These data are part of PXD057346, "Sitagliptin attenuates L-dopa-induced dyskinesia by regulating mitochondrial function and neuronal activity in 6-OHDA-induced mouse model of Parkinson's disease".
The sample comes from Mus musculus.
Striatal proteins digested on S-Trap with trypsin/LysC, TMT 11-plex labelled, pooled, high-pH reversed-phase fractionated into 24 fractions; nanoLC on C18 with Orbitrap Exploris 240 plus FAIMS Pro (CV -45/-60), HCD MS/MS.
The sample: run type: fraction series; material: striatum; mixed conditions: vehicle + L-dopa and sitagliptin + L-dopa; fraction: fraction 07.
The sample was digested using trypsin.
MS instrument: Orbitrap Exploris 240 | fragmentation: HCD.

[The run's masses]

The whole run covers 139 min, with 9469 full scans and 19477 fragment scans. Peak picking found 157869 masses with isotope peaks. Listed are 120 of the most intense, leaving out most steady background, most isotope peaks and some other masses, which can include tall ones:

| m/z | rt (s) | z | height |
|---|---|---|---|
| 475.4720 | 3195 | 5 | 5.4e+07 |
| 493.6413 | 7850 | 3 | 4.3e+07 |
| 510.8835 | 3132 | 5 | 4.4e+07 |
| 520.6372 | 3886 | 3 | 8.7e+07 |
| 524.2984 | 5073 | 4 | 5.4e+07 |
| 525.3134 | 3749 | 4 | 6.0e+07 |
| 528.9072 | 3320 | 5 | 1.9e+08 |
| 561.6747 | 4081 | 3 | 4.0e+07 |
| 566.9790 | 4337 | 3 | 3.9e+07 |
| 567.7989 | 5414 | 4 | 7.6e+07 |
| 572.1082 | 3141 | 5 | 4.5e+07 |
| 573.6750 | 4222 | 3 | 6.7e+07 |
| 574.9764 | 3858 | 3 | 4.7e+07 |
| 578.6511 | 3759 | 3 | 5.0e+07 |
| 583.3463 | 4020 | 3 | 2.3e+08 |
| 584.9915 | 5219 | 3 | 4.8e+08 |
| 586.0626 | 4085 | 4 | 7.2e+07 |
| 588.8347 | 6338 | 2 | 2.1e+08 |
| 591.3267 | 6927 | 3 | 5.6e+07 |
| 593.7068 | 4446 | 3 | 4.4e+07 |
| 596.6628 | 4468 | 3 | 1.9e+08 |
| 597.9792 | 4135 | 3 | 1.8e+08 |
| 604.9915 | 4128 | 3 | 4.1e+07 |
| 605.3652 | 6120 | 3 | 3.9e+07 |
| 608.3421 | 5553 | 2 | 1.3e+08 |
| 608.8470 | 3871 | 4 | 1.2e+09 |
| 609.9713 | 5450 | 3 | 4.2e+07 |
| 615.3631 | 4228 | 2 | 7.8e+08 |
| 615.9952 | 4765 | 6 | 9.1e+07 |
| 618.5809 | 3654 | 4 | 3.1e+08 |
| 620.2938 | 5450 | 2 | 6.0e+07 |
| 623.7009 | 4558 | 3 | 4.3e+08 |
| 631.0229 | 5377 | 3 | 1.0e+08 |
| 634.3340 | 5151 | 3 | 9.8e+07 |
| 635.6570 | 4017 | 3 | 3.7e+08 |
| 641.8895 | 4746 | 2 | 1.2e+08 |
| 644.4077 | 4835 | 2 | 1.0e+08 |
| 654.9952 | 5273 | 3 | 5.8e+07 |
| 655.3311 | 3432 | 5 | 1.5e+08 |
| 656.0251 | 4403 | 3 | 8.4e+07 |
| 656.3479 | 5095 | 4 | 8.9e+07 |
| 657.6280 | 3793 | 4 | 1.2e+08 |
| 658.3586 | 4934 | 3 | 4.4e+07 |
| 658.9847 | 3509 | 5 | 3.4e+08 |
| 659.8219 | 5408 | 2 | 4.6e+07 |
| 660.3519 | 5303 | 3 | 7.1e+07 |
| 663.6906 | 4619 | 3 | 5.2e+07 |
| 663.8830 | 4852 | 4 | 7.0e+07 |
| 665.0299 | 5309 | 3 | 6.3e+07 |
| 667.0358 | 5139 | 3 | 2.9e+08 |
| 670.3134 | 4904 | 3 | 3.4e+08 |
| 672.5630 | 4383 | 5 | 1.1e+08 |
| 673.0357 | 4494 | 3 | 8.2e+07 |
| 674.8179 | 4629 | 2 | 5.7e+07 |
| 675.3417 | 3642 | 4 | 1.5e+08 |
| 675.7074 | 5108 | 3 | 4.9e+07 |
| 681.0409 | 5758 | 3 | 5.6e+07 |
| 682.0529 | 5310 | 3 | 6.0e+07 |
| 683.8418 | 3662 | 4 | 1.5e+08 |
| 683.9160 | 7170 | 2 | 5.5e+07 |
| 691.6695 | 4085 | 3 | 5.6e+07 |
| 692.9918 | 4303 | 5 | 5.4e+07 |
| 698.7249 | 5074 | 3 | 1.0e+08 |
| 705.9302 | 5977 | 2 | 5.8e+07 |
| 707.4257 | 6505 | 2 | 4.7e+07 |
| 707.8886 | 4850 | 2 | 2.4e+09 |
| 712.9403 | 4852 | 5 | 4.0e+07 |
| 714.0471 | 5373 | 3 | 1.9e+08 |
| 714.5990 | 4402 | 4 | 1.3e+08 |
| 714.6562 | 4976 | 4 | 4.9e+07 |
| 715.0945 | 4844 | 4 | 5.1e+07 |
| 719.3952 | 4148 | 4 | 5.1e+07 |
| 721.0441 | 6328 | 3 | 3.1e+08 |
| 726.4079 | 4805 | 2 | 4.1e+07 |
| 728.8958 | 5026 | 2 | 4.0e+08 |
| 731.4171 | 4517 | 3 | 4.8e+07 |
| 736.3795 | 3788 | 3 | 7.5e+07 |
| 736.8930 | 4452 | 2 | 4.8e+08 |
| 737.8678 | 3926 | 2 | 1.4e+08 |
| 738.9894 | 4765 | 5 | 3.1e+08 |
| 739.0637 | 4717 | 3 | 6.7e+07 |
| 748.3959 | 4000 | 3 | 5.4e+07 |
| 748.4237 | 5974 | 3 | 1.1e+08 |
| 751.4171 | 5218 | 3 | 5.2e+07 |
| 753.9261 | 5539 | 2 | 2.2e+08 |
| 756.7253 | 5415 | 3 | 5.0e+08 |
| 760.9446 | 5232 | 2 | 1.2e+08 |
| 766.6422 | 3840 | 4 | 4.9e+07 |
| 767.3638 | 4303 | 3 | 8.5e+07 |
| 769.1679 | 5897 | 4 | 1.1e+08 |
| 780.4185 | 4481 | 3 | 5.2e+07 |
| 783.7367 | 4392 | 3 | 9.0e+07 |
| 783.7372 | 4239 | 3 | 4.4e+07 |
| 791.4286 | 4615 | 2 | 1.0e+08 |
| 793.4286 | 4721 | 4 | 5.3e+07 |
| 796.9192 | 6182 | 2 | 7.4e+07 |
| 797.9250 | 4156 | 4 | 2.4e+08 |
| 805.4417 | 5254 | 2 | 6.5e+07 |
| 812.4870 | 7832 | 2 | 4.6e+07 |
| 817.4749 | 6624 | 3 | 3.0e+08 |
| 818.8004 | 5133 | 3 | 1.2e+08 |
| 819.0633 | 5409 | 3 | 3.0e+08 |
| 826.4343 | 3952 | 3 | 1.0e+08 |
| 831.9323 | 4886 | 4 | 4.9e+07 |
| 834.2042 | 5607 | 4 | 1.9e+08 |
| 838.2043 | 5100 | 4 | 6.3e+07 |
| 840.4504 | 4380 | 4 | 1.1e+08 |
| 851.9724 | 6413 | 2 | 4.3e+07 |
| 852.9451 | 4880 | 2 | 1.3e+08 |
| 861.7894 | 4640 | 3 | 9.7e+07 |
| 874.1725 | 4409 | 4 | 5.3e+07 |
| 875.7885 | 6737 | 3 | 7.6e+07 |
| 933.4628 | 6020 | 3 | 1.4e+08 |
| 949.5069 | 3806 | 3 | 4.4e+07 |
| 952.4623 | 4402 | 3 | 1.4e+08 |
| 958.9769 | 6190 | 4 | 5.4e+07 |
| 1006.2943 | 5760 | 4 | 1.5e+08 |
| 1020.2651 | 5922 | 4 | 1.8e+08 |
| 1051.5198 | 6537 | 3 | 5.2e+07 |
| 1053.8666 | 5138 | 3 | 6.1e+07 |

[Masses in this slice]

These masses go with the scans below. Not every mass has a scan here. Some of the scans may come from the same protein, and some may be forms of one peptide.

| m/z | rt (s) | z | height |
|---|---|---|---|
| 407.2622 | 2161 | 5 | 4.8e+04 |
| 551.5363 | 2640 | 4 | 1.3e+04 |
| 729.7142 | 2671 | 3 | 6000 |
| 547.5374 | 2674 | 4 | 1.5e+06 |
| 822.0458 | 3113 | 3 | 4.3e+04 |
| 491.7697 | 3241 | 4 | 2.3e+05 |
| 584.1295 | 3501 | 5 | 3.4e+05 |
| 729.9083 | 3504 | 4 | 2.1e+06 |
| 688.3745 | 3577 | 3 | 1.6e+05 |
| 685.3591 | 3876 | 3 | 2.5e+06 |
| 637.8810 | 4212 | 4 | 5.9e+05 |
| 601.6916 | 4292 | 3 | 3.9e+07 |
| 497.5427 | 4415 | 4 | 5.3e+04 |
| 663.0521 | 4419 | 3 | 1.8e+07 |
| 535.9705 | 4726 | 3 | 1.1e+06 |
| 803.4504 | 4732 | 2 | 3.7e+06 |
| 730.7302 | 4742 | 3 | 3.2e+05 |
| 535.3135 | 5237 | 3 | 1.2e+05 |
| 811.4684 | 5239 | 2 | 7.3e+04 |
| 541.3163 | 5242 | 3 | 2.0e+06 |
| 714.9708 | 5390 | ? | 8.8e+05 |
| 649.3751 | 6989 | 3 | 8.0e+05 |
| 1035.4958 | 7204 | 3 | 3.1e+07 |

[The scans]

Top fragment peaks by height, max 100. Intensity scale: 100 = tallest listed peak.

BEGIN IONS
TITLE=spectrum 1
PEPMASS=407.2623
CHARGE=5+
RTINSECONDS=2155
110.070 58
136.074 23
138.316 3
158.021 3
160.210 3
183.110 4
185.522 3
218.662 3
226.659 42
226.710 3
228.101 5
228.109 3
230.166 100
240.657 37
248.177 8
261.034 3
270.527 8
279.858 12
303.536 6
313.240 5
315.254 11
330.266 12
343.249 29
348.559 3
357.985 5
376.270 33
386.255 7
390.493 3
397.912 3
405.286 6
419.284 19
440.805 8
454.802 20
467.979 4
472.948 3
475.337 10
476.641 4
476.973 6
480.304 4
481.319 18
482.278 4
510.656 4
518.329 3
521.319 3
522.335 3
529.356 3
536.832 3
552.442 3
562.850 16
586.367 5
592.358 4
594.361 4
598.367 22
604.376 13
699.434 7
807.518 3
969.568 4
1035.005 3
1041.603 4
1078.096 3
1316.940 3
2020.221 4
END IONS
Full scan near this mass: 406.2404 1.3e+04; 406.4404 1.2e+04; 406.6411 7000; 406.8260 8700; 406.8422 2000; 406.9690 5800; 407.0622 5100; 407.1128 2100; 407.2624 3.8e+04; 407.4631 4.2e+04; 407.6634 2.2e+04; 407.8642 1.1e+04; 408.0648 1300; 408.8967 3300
Call: [TMT6plex]-LHK[TMT6plex]AYK[TMT6plex]EVK[TMT6plex]
Assignment confidence: high
Lower-ranked matches: none in contention
Source protein: ATP synthase peripheral stalk subunit b, mitochondrial (Atp5pb, Q9CQQ7)
Annotation: whole tag at 230.17, immonium H at 110.07, b2^2 at 240.66, y1 at 376.27, b1 at 343.25, immonium Y at 136.07, y6^2 at 598.37, b4^2 at 454.80, b3^2 at 419.28, y4^2 at 481.32, y5^2 at 562.85, y3 at 604.38, b3^3 at 279.86, a1 at 315.25, y2 at 475.34, b6^3 at 476.97, b4^3 at 303.54, y3-H2O at 586.37, b2 at 480.30, int. K[TMT6plex]AY at 592.36, y7^3 at 518.33, int. YK[TMT6plex] at 521.32

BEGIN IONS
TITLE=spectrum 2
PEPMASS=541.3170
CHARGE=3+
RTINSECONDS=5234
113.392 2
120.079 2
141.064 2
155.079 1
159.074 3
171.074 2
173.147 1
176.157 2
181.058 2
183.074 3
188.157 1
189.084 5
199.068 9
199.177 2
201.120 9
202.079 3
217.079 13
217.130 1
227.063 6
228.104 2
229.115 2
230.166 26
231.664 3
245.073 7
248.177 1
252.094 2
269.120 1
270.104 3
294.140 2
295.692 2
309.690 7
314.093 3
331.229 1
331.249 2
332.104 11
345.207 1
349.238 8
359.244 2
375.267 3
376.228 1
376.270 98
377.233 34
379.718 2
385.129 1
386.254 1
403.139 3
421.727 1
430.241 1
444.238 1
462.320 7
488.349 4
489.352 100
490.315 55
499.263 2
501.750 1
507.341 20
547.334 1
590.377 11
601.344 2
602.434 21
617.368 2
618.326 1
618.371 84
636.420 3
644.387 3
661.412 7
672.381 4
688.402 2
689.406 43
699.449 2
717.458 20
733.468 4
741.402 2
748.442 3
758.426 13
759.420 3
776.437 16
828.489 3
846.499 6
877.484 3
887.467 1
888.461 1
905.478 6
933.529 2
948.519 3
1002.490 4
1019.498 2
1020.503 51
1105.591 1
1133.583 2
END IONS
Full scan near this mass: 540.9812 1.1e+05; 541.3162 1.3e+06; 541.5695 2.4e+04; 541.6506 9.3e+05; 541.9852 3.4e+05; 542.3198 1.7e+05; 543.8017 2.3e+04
Call: [TMT6plex]-FLQASEDLLK[TMT6plex]
Assignment confidence: high
Lower-ranked matches: none in contention
Source protein: Nucleoside diphosphate kinase A (Nme1, P15532)
Annotation: y2 at 489.35, y1 at 376.27, b3 at 618.37, b2 at 490.32, b7 at 1020.50, b4 at 689.41, b1 at 377.23, whole tag at 230.17, y3 at 602.43, y4 at 717.46, b5 at 776.44, b5-H2O at 758.43, int. SE at 217.08, a3 at 590.38, int. SED at 332.10, int. SE-H2O at 199.07, int. DL-CO at 201.12, a1 at 349.24, a4 at 661.41, int. ED at 245.07, a2 at 462.32, y5 at 846.50, b6 at 905.48, int. ED-H2O at 227.06, int. SE-CO at 189.08, b4-NH3 at 672.38, b7-H2O at 1002.49, a6 at 877.48, int. AS at 159.07, a5 at 748.44, int. SED-H2O at 314.09, int. ASED at 403.14, y5-H2O at 828.49, y6 at 933.53, int. AS-H2O at 141.06, int. DL at 229.12, y1-NH3 at 359.24, immonium F at 120.08, y4-H2O at 699.45, b8 at 1133.58, b3-NH3 at 601.34, b6-H2O at 887.47, a8 at 1105.59

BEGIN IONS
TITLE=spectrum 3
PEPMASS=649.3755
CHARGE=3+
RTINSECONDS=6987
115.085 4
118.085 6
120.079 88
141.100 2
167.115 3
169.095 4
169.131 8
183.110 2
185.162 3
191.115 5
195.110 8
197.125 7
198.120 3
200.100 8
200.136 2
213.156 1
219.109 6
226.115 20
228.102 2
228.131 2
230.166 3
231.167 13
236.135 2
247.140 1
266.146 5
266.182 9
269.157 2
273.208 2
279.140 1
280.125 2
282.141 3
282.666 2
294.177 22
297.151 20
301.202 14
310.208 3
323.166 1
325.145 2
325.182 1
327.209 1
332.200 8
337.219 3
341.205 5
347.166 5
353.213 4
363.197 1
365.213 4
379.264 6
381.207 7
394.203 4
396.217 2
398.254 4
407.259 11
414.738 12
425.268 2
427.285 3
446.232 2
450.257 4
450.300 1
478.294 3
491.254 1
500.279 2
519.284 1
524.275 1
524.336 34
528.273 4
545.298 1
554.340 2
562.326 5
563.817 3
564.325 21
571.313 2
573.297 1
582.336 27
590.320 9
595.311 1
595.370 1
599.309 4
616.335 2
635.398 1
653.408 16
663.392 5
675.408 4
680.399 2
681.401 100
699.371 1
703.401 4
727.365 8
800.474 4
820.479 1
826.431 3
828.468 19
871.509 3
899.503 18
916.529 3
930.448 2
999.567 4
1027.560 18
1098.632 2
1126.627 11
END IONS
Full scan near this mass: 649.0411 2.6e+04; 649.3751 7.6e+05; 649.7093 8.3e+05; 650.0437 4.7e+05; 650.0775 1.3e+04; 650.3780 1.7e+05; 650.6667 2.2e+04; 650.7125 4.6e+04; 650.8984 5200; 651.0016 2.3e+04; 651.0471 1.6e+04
Call: none found

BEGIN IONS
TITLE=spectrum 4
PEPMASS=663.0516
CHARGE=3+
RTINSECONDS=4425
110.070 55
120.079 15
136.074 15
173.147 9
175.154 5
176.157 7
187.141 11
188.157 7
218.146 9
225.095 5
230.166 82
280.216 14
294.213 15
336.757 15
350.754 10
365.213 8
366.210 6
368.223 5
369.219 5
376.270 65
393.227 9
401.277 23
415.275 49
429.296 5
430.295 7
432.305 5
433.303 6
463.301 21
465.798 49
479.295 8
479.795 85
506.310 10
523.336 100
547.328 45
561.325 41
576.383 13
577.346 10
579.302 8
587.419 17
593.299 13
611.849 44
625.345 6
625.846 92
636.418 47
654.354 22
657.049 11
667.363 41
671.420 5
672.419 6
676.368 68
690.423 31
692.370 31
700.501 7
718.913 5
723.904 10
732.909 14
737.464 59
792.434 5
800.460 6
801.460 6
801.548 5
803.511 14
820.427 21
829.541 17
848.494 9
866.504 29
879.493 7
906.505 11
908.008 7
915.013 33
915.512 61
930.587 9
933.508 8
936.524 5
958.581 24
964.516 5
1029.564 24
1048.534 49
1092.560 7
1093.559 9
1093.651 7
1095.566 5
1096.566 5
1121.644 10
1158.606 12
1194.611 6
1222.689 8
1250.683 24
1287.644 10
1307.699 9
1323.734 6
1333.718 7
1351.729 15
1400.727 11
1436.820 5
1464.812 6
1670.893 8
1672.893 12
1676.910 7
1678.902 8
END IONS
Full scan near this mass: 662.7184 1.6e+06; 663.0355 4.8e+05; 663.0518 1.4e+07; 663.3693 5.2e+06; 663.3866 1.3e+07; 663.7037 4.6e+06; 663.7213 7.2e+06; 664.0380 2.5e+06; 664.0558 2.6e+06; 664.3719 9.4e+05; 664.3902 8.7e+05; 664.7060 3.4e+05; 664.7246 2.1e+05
Call: [TMT6plex]-K[TMT6plex]LEEYETLFK[TMT6plex]
Assignment confidence: high
Lower-ranked matches: none in contention
Source protein: Disabled homolog 2-interacting protein (Dab2ip, Q3UHC7)
Annotation: y2 at 523.34, b6^2 at 625.85, b4^2 at 479.80, whole tag at 230.17, b7^2 at 676.37, y1 at 376.27, y4 at 737.46, b3^2 at 415.28, y3 at 636.42, b5^2 at 561.33, b7-H2O^2 at 667.36, y5 at 866.50, b4 at 958.58, b6 at 1250.68, y6 at 1029.56, b1 at 587.42, b3 at 829.54, immonium F at 120.08, b1^2 at 294.21, immonium Y at 136.07, b7 at 1351.73, b8^2 at 732.91, y7 at 1158.61, y9 at 1400.73, prec-H2O^3 at 657.05, b2^2 at 350.75, y2-NH3 at 506.31, b5 at 1121.64, b8-H2O^2 at 723.90, y8 at 1287.64, a4 at 930.59, y5-H2O at 848.49, a6 at 1222.69, b2 at 700.50, a5 at 1093.65, b7-H2O at 1333.72, b8 at 1464.81, a7 at 1323.73, a3 at 801.55, a8 at 1436.82

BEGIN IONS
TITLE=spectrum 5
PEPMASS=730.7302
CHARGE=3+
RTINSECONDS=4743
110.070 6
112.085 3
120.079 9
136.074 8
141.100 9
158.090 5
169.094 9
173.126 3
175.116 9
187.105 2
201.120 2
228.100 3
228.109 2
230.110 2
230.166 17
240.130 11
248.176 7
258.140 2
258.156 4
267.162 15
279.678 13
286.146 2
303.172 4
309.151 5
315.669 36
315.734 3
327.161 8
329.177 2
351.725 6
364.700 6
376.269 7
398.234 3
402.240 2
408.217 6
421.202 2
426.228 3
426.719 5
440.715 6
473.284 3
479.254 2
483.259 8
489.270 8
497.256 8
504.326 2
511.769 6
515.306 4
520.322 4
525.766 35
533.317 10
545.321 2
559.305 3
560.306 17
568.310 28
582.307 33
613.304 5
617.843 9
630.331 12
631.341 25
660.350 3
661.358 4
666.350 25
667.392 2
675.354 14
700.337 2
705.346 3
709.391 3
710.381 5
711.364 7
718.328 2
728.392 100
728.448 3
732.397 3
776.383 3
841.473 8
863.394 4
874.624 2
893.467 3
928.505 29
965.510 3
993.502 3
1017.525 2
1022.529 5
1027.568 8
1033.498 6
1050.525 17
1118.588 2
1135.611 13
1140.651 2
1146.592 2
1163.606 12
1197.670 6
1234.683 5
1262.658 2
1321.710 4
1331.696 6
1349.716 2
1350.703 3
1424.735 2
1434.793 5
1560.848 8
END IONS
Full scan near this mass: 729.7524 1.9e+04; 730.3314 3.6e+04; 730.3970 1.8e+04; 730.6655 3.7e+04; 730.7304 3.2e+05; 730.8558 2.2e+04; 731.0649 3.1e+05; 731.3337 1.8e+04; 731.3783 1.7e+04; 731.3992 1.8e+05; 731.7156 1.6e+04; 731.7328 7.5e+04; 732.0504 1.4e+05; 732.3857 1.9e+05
Call: [TMT6plex]-ERN[Deamidated]SYLGLVSLPAASVAGR
Assignment confidence: high
Lower-ranked matches: none in contention
Source protein: Disabled homolog 2-interacting protein (Dab2ip, Q3UHC7)
Annotation: y8 at 728.39, b3^2 at 315.67, b7^2 at 525.77, b8^2 at 582.31, y10 at 928.51, b10-H2O^2 at 666.35, y7 at 631.34, b7 at 1050.53, whole tag at 230.17, y6 at 560.31, b10^2 at 675.35, a8 at 1135.61, b3 at 630.33, b8 at 1163.61, int. PAA at 240.13, y1 at 175.12, int. PA at 169.09, int. PA-CO at 141.10, y9 at 841.47, y5 at 489.27, y11 at 1027.57, immonium Y at 136.07, int. PAAS at 327.16, b6^2 at 497.26, y16 at 1560.85, y8-NH3 at 711.36, y13 at 1197.67, b10-H2O at 1331.70, b5^2 at 440.72, b7-NH3 at 1033.50, y8^2 at 364.70, b3-NH3 at 613.30, y1-NH3 at 158.09, a7 at 1022.53, y8-H2O at 710.38, y3 at 303.17, b2 at 515.31, b2^2 at 258.16, a10 at 1321.71, b5-NH3 at 863.39, int. SL-CO at 173.13, immonium R-NH3 at 112.09, int. PAASV at 426.23, b6 at 993.50, a6 at 965.51, y3-NH3 at 286.15, y12 at 1140.65, b10 at 1349.72, y4 at 402.24, int. AASV at 329.18, int. VS at 187.11, int. ASV at 258.14, b4-NH3 at 700.34, int. SYLG at 421.20, int. AAS at 230.11, int. SL at 201.12

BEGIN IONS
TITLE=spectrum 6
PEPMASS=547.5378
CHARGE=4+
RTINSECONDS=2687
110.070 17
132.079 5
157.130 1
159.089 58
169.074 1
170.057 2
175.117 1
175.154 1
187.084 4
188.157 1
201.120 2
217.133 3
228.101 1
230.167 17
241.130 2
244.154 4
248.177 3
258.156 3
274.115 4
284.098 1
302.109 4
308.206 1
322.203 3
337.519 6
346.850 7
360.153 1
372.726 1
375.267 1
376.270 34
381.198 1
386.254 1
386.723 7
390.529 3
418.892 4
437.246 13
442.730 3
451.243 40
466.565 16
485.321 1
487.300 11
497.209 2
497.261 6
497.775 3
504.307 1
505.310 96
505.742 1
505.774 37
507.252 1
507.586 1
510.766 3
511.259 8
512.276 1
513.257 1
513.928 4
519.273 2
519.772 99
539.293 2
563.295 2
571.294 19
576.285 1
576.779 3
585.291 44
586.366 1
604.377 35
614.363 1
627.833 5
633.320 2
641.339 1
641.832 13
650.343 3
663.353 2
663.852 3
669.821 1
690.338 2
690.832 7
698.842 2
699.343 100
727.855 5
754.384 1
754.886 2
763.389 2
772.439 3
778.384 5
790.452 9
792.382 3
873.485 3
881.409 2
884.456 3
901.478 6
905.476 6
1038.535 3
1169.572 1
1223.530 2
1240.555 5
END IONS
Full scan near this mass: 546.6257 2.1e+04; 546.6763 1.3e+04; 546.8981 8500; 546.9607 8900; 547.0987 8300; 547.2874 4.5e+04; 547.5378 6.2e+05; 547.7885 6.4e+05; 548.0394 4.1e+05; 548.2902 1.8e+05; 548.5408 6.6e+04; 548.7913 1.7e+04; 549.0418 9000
Call: RK[TMT6plex]EEEHMIDWVEK[TMT6plex]
Assignment confidence: high
Lower-ranked matches: none in contention
Source protein: ATP synthase peripheral stalk subunit b, mitochondrial (Atp5pb, Q9CQQ7)
Annotation: b9^2 at 699.34, b6^2 at 519.77, y2 at 505.31, immonium W at 159.09, b7^2 at 585.29, b5^2 at 451.24, y3 at 604.38, y1 at 376.27, whole tag at 230.17, immonium H at 110.07, b9^3 at 466.57, b8^2 at 641.83, y2-H2O at 487.30, y4 at 790.45, b6-NH3^2 at 511.26, b9-NH3^2 at 690.83, b6^3 at 346.85, b4^2 at 386.72, b5 at 901.48, y5 at 905.48, int. DW-CO at 274.12, y2-H2O^2 at 244.15, int. DW at 302.11, b6 at 1038.54, b5-NH3 at 884.46, b7-NH3^2 at 576.78, b6-H2O^2 at 510.77, b5-NH3^2 at 442.73, b4 at 772.44, b10^2 at 792.38, a5 at 873.49, b7^3 at 390.53, b3^2 at 322.20, b8-NH3^2 at 633.32, b9-H2O^2 at 690.34, int. HMID at 497.21, b7 at 1169.57, int. MID at 360.15, b7-H2O^2 at 576.29, y3-H2O at 586.37

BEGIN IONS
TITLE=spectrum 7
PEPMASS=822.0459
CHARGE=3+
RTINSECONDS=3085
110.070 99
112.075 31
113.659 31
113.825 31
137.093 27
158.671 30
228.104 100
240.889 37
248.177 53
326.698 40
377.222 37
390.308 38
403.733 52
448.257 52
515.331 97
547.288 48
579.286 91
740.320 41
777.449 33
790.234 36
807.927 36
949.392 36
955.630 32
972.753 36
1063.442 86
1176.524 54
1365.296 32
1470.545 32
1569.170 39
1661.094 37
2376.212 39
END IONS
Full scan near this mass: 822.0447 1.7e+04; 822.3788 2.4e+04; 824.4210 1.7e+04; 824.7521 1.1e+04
Call: [TMT6plex]-TAIHTAAM[Oxidation]DMLGGSGVENQC[Carbamidomethyl]R
Assignment confidence: fairly high
Lower-ranked matches: none in contention
Source protein: Hydroxysteroid dehydrogenase-like protein 2 (Hsdl2, Q2TPA8)
Annotation: immonium H at 110.07, b3 at 515.33, b9^2 at 579.29, y10 at 1063.44, y11 at 1176.52, b7^2 at 448.26, b6-H2O^2 at 403.73, b4^2 at 326.70, b5^2 at 377.22, y8 at 949.39

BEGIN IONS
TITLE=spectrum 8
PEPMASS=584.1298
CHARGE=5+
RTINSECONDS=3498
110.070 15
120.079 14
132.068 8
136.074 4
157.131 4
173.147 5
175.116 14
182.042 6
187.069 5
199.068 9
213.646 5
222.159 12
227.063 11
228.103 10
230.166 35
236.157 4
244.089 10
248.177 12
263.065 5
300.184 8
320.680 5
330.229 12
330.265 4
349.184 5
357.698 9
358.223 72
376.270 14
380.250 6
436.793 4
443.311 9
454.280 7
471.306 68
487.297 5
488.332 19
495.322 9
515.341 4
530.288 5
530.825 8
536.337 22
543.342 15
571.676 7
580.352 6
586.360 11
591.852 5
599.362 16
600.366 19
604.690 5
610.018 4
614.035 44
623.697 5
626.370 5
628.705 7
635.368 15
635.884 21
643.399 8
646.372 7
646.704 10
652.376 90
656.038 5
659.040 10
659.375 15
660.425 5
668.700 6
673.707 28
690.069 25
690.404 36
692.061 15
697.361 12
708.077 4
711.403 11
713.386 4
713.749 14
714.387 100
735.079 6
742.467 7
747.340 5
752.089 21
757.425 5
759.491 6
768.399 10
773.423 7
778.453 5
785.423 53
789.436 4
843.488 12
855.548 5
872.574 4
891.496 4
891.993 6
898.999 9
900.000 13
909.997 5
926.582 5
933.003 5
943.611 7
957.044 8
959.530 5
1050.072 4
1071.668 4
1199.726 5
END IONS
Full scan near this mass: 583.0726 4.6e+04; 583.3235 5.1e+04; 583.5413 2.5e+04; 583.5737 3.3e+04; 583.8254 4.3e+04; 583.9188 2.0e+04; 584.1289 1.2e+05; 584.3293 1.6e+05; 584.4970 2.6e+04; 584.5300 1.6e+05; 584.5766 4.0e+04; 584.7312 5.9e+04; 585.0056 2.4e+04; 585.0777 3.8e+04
Call: [TMT6plex]-QIQDAIDM[Oxidation]EK[TMT6plex]AQQALVQK[TMT6plex]R
Assignment confidence: high
Lower-ranked matches: none in contention
Source protein: ATP synthase peripheral stalk subunit b, mitochondrial (Atp5pb, Q9CQQ7)
Annotation: b4 at 714.39, b1 at 358.22, b2 at 471.31, b5 at 785.42, whole tag at 230.17, y13^3 at 673.71, y7^2 at 536.34, y9^2 at 635.88, y8^2 at 600.37, b3 at 599.36, y10^3 at 543.34, y12^3 at 635.37, y1 at 175.12, a1 at 330.23, b4-NH3 at 697.36, y11^3 at 586.36, y14^3 at 711.40, int. QD at 244.09, b5-NH3 at 768.40, a2 at 443.31, y3-NH3 at 643.40, y6 at 943.61, y4-NH3 at 742.47, y16^3 at 773.42, b2-NH3 at 454.28, y4 at 759.49, y15^3 at 735.08, y4^2 at 380.25, y6-NH3 at 926.58, y3 at 660.43, a5 at 757.43, int. EK[TMT6plex] at 487.30, y8-NH3^2 at 591.85, y5-NH3 at 855.55, int. DA at 187.07, int. DM[Oxidation] at 263.07, y8 at 1199.73, y5^2 at 436.79, y5 at 872.57, y2-NH3 at 515.34, y7 at 1071.67

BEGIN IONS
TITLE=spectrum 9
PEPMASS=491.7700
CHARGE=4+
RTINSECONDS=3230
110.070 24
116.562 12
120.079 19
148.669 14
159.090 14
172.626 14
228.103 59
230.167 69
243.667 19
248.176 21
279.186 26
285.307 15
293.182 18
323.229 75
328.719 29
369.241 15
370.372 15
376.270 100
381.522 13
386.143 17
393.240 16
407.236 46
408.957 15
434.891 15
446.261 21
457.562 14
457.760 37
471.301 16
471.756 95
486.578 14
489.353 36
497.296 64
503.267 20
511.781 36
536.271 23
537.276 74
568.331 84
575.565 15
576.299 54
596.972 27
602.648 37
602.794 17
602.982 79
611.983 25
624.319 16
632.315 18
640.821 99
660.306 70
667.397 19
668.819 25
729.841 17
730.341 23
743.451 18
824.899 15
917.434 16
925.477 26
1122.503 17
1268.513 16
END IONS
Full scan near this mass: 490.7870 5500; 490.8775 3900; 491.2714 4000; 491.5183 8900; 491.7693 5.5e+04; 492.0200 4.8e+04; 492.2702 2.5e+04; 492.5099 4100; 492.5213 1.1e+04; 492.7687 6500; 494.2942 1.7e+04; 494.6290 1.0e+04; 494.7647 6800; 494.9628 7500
Call: [TMT6plex]-RQAVEEMMDRIK[TMT6plex]
Assignment confidence: high
Lower-ranked matches: none in contention
Source protein: Shootin-1 (Shtn1, Q8K2Q9)
Annotation: y1 at 376.27, y8^2 at 640.82, b6^2 at 471.76, b3-NH3 at 568.33, y3^2 at 323.23, b7^2 at 537.28, b9^2 at 660.31, whole tag at 230.17, b2-NH3 at 497.30, y7^2 at 576.30, b5^2 at 407.24, y2 at 489.35, y6^2 at 511.78, b6-NH3 at 925.48, b10-NH3^2 M+1 at 730.34, y5^2 at 446.26, y6-NH3^2 at 503.27, b4-NH3 at 667.40, y4-NH3 at 743.45, b3^2 at 293.18, b10-NH3^2 at 729.84, b8^2 at 602.79

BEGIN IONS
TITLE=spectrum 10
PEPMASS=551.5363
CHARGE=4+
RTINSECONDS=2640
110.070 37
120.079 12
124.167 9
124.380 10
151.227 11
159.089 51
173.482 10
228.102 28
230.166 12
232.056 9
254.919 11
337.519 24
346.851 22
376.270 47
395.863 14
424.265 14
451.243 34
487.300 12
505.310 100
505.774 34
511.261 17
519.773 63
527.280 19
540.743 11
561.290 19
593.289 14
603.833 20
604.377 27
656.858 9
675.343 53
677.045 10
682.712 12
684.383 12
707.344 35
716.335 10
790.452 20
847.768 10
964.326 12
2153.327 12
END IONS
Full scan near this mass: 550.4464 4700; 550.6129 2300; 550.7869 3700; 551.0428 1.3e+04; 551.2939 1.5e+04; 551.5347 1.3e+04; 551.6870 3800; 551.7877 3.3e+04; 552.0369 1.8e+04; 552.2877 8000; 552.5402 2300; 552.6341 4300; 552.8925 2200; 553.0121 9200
Against scan 6, this peptide measures about 15.99 Da heavier. The peaks in common include that scan's b5^2, b6^2, b6^3, y1, y2, y3 and y4. Moved by the same mass, divided by the ion's charge: scan 6's b7^2 to 593.29, b7^3 to 395.86, b9^2 to 707.34.
Call: RK[TMT6plex]EEEHM[Oxidation]IDWVEK[TMT6plex]
Assignment confidence: high
Lower-ranked matches: none in contention
Source protein: ATP synthase peripheral stalk subunit b, mitochondrial (Atp5pb, Q9CQQ7)
Annotation: y2 at 505.31, b6^2 at 519.77, immonium W at 159.09, y1 at 376.27, immonium H at 110.07, b9^2 at 707.34, b5^2 at 451.24, y3 at 604.38, b6^3 at 346.85, y4 at 790.45, b6-NH3^2 at 511.26, b7^2 at 593.29, b7^3 at 395.86, y2-H2O at 487.30, whole tag at 230.17

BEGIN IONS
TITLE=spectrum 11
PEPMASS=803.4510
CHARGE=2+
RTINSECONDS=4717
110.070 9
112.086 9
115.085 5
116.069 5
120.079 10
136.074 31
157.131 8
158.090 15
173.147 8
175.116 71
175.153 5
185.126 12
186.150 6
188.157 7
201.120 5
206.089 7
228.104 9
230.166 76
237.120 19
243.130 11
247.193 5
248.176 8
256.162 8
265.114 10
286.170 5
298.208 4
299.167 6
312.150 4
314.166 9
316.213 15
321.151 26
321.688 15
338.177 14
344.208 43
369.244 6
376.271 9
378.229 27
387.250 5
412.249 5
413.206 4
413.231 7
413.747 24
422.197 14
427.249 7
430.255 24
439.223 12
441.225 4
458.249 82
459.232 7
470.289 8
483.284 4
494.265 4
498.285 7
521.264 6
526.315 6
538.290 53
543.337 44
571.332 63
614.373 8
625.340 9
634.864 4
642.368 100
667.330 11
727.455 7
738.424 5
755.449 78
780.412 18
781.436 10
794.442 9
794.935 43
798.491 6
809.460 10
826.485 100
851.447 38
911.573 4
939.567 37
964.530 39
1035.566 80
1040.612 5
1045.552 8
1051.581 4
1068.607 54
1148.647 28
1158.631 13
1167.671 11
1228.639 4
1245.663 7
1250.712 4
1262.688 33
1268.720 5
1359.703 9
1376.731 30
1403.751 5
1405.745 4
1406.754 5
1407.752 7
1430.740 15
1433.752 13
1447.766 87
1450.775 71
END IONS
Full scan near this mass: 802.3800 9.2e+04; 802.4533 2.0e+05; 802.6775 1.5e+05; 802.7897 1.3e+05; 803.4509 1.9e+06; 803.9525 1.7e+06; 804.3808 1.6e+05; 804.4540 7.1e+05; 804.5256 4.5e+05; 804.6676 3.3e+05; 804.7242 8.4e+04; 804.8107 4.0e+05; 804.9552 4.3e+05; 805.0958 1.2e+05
Call: [TMT6plex]-NNIALALEVTYR
Assignment confidence: high
Lower-ranked matches: none in contention
Source protein: ATP synthase peripheral stalk subunit b, mitochondrial (Atp5pb, Q9CQQ7)
Annotation: b4 at 642.37, b6 at 826.49, b2 at 458.25, y9 at 1035.57, b5 at 755.45, whole tag at 230.17, y1 at 175.12, b3 at 571.33, b8 at 1068.61, y4 at 538.29, a3 at 543.34, b1 at 344.21, prec-NH3^2 at 794.94, y8 at 964.53, y7 at 851.45, b7 at 939.57, y11 at 1262.69, immonium Y at 136.07, y10 at 1148.65, y2-NH3 at 321.15, a2 at 430.26, int. TY-CO at 237.12, y6 at 780.41, y1-NH3 at 158.09, a1 at 316.21, y3-NH3 at 422.20, y2 at 338.18, y3 at 439.22, int. IA at 185.13, b9 at 1167.67, y5 at 667.33, int. LE at 243.13, b6-NH3 at 809.46, int. TY at 265.11, int. ALE at 314.17, immonium R-NH3 at 112.09, prec-H2O^2 at 794.44, b4-NH3 at 625.34, int. IA-CO at 157.13, a4 at 614.37, int. ALA at 256.16, y11-NH3 at 1245.66, int. ALEV at 413.23, a5 at 727.46, int. LALE at 427.25, int. NIA at 299.17, a6 at 798.49, int. IALA at 369.24, y4-NH3 at 521.26, int. VT at 201.12, b5-NH3 at 738.42, a8 at 1040.61, int. NIAL at 412.25, b10 at 1268.72, a7 at 911.57, b8-NH3 at 1051.58, b2-NH3 at 441.23, int. IAL at 298.21, b10-H2O at 1250.71

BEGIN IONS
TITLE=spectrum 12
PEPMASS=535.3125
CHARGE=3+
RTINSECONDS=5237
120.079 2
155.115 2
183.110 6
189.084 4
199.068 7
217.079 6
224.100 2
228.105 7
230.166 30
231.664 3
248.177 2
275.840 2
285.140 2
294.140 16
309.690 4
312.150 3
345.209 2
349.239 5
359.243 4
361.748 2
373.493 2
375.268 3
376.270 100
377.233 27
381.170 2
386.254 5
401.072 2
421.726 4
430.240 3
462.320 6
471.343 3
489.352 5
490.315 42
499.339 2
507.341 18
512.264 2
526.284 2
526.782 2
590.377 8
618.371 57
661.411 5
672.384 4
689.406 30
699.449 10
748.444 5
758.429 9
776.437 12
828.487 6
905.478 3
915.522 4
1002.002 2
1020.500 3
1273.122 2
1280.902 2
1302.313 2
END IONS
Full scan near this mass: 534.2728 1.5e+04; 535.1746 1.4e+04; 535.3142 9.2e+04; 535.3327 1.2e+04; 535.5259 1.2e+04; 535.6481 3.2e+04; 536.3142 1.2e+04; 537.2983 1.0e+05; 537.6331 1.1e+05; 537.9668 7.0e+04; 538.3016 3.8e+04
Compared with scan 2, this peptide measures about 18.01 Da lighter. Shared peaks include that scan's b1, b2, b3, b4, b5, b6, y1 and y2. Moved by the same mass: that scan's y4 to 699.45, y5 to 828.49, y6 to 915.52.
Call: [TMT6plex]-FLQASED[Dehydrated]LLK[TMT6plex]
Assignment confidence: medium
Lower-ranked matches: none in contention
Source protein: Nucleoside diphosphate kinase A (Nme1, P15532), if the peptide is right
Annotation: y1 at 376.27, b3 at 618.37, b2 at 490.32, b4 at 689.41, whole tag at 230.17, b1 at 377.23, b5 at 776.44, y4 at 699.45, b5-H2O at 758.43, a3 at 590.38, int. SE-H2O at 199.07, y5 at 828.49, a2 at 462.32, int. SE at 217.08, a1 at 349.24, y2 at 489.35, a5 at 748.44, a4 at 661.41, y1-NH3 at 359.24, int. SE-CO at 189.08, y6 at 915.52, b4-NH3 at 672.38, b6 at 905.48, y2-H2O at 471.34, immonium F at 120.08

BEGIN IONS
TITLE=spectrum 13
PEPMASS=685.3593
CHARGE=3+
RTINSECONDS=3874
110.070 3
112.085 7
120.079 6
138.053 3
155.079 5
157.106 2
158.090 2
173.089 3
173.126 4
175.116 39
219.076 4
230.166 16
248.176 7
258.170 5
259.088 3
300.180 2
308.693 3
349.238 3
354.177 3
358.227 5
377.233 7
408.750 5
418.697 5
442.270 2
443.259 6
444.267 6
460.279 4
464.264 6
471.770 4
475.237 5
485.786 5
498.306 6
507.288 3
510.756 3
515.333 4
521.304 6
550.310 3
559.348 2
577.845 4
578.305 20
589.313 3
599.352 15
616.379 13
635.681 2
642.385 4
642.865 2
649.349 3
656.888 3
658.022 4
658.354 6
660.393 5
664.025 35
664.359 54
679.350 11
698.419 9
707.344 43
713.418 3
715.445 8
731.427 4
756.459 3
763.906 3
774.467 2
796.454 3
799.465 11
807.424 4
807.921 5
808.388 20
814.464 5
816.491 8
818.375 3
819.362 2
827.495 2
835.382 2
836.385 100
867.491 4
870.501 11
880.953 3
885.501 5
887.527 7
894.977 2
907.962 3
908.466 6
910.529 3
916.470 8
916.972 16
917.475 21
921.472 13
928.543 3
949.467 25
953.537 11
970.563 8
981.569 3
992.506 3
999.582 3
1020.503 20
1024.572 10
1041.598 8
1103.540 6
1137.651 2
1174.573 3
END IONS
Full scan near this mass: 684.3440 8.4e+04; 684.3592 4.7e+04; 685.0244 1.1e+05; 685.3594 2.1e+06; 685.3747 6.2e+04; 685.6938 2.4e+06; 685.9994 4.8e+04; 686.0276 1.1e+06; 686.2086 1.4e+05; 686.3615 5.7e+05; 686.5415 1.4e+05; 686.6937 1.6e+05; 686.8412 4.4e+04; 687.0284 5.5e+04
Call: [TMT6plex]-FSNEEIAM[Oxidation]ATVTALRR
Assignment confidence: high
Lower-ranked matches: none in contention
Source protein: Fructose-bisphosphate aldolase A (Aldoa, P05064)
Annotation: b5 at 836.39, prec-CH4SO^3 M+1 at 664.36, b4 at 707.34, y1 at 175.12, prec-CH4SO^3 at 664.03, b6 at 949.47, b3 at 578.31, a5 at 808.39, b7 at 1020.50, whole tag at 230.17, y5-NH3 at 599.35, a6 at 921.47, y5 at 616.38, prec-H2O^3 at 679.35, y8-NH3 at 870.50, y7-NH3 at 799.47, y6-NH3 at 698.42, y10-CH4SO at 1041.60, y7 at 816.49, y6 at 715.45, y9-CH4SO at 970.56, b1 at 377.23, immonium R-NH3 at 112.09, y8 at 887.53, immonium F at 120.08, b8-CH4SO at 1103.54, y4-NH3 at 498.31, y8^2 at 444.27, b2 at 464.26, y4^2 at 258.17, y6^2 at 358.23, int. AT-H2O at 155.08, y7^2 at 408.75, y4 at 515.33, int. AM[Oxidation] at 219.08, a7 at 992.51, a1 at 349.24, int. AT at 173.09, a3 at 550.31, b5-H2O at 818.38, int. EE at 259.09, b9-CH4SO at 1174.57, y5^2 at 308.69, int. TALR at 442.27, y1-NH3 at 158.09, b5-NH3 at 819.36, y1-H2O at 157.11, y5-NH3^2 at 300.18

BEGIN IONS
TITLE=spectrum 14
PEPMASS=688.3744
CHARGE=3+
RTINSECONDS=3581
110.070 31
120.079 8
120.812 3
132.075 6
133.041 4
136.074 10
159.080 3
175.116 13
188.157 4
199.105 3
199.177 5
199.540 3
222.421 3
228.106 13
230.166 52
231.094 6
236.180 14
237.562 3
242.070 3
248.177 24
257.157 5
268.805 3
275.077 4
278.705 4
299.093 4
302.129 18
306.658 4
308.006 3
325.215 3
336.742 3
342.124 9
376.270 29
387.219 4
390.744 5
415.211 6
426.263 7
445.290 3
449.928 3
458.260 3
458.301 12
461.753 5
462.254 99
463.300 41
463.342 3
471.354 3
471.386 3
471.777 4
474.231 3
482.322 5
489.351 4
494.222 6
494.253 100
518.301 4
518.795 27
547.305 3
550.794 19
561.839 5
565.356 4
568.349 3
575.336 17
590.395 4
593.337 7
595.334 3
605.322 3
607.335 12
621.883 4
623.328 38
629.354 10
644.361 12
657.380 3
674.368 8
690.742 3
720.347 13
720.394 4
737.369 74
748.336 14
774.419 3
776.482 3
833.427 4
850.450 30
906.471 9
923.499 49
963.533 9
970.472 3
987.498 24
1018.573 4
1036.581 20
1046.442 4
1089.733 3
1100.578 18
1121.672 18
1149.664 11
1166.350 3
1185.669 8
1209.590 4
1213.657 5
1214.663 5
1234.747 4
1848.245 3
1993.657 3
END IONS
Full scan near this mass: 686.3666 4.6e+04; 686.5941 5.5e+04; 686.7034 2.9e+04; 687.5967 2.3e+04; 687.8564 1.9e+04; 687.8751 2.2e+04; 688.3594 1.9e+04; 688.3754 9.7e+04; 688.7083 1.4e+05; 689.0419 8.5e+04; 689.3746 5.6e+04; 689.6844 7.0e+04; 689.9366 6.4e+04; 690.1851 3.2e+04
Call: [TMT6plex]-RIM[Oxidation]PEDIIINC[Carbamidomethyl]SK[TMT6plex]
Assignment confidence: high
Lower-ranked matches: none in contention
Source protein: DNA topoisomerase 1 (Top1, Q04750)
Annotation: b6^2 at 494.25, y4 at 737.37, whole tag at 230.17, b6-CH4SO at 923.50, y2 at 463.30, y3 at 623.33, y5 at 850.45, y1 at 376.27, b6 at 987.50, b7-CH4SO at 1036.58, b7^2 at 550.79, b7 at 1100.58, y4-NH3 at 720.35, b8^2 at 607.34, b8-CH4SO at 1149.66, b3-NH3 at 629.35, y6 at 963.53, int. PED at 342.12, a8 at 1185.67, b2-NH3 at 482.32, b8 M+1 at 1214.66, b8 at 1213.66, y5-NH3 at 833.43, immonium C(cam) at 133.04, a2 at 471.35, b6-NH3 at 970.47, y3-H2O at 605.32, y2-H2O at 445.29

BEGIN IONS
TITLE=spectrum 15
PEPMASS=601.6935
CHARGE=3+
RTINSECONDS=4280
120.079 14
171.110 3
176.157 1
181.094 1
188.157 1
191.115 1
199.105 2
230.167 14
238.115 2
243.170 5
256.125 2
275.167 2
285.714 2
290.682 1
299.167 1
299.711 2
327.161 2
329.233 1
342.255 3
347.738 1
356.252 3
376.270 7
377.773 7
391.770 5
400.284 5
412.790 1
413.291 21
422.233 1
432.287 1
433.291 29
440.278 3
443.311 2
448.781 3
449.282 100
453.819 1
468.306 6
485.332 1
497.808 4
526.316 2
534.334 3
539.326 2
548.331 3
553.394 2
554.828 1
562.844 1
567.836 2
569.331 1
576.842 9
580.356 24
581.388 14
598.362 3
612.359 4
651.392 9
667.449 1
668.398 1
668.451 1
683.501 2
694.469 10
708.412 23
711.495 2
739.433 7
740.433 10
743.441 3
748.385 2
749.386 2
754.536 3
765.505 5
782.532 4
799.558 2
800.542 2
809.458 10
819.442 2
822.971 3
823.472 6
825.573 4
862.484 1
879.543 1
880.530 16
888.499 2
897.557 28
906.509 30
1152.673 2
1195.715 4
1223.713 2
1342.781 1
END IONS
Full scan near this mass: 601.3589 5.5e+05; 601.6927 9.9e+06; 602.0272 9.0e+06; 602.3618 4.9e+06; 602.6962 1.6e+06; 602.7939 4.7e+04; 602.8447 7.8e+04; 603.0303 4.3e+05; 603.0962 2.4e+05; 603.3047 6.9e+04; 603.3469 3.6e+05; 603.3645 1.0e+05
Call: [TMT6plex]-VRLLADPTGAFGK[TMT6plex]
Assignment confidence: high
Lower-ranked matches: none in contention
Source protein: Peroxiredoxin-5, mitochondrial (Prdx5, P99029)
Annotation: b6^2 at 449.28, y7 at 906.51, y2 at 433.29, b6 at 897.56, y3 at 580.36, y5 at 708.41, b6-NH3 at 880.53, b3-NH3 at 581.39, immonium F at 120.08, whole tag at 230.17, b4-NH3 at 694.47, y6 at 809.46, b9^2 at 576.84, y4 at 651.39, y1 at 376.27, b2-NH3 at 468.31, b2^2 at 243.17, b5^2 at 391.77, b5-NH3 at 765.51, b7^2 at 497.81, b10^2 at 612.36, a10 at 1195.72, b5 at 782.53, b6-H2O^2 at 440.28, b8^2 at 548.33, a5 at 754.54, int. PT-CO at 171.11, b4^2 at 356.25, b9-H2O^2 at 567.84, b9 at 1152.67, y7-H2O at 888.50, b8-H2O^2 at 539.33, b4 at 711.50, int. PTGA at 327.16, b3^2 at 299.71, int. PT at 199.11, int. PTG-H2O at 238.12, int. PTG at 256.13, a4 at 683.50, b10 at 1223.71, b2 at 485.33, b4-NH3^2 at 347.74, b1 at 329.23, int. PT-H2O at 181.09, y3^2 at 290.68, b6-H2O at 879.54

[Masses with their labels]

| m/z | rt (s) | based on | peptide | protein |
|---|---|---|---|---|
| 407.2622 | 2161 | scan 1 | [TMT6plex]-LHK[TMT6plex]AYK[TMT6plex]EVK[TMT6plex] | Atp5pb |
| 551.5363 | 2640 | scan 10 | RK[TMT6plex]EEEHM[Oxidation]IDWVEK[TMT6plex] | Atp5pb |
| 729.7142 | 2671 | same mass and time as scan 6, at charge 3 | RK[TMT6plex]EEEHMIDWVEK[TMT6plex] | Atp5pb |
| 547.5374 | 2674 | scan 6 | RK[TMT6plex]EEEHMIDWVEK[TMT6plex] | Atp5pb |
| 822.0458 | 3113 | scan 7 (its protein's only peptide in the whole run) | [TMT6plex]-TAIHTAAM[Oxidation]DMLGGSGVENQC[Carbamidomethyl]R | Hsdl2 (rests on one peptide) |
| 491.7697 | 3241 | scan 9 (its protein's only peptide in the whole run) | [TMT6plex]-RQAVEEMMDRIK[TMT6plex] | Shtn1 (rests on one peptide) |
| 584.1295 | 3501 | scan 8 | [TMT6plex]-QIQDAIDM[Oxidation]EK[TMT6plex]AQQALVQK[TMT6plex]R | Atp5pb |
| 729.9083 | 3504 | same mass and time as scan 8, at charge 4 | [TMT6plex]-QIQDAIDM[Oxidation]EK[TMT6plex]AQQALVQK[TMT6plex]R | Atp5pb |
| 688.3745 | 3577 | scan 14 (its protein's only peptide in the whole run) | [TMT6plex]-RIM[Oxidation]PEDIIINC[Carbamidomethyl]SK[TMT6plex] | Top1 (rests on one peptide) |
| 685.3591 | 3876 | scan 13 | [TMT6plex]-FSNEEIAM[Oxidation]ATVTALRR | Aldoa |
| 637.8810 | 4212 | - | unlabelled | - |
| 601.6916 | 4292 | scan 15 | [TMT6plex]-VRLLADPTGAFGK[TMT6plex] | Prdx5 |
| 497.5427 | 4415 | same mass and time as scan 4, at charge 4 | [TMT6plex]-K[TMT6plex]LEEYETLFK[TMT6plex] | Dab2ip |
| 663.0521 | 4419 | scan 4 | [TMT6plex]-K[TMT6plex]LEEYETLFK[TMT6plex] | Dab2ip |
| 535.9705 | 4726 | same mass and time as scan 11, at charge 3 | [TMT6plex]-NNIALALEVTYR | Atp5pb |
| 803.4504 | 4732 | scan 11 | [TMT6plex]-NNIALALEVTYR | Atp5pb |
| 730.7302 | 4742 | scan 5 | [TMT6plex]-ERN[Deamidated]SYLGLVSLPAASVAGR | Dab2ip |
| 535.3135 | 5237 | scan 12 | [TMT6plex]-FLQASED[Dehydrated]LLK[TMT6plex] (uncertain) | Nme1, if the peptide is right |
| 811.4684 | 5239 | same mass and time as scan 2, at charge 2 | [TMT6plex]-FLQASEDLLK[TMT6plex] | Nme1 |
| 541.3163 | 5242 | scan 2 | [TMT6plex]-FLQASEDLLK[TMT6plex] | Nme1 |
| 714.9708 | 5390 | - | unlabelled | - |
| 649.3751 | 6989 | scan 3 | unlabelled | - |
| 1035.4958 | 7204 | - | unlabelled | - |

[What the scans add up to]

- Scans 1, 6, 8, 10 and 11: 4 peptides of ATP synthase peripheral stalk subunit b, mitochondrial (Atp5pb, Q9CQQ7). These scans cover residues 145-163, 172-183, 186-194 and 209-221 of its 256 residues.
- Scans 4 and 5: 2 peptides of Disabled homolog 2-interacting protein (Dab2ip, Q3UHC7). These scans cover residues 286-304 and 1055-1064 of its 1189 residues.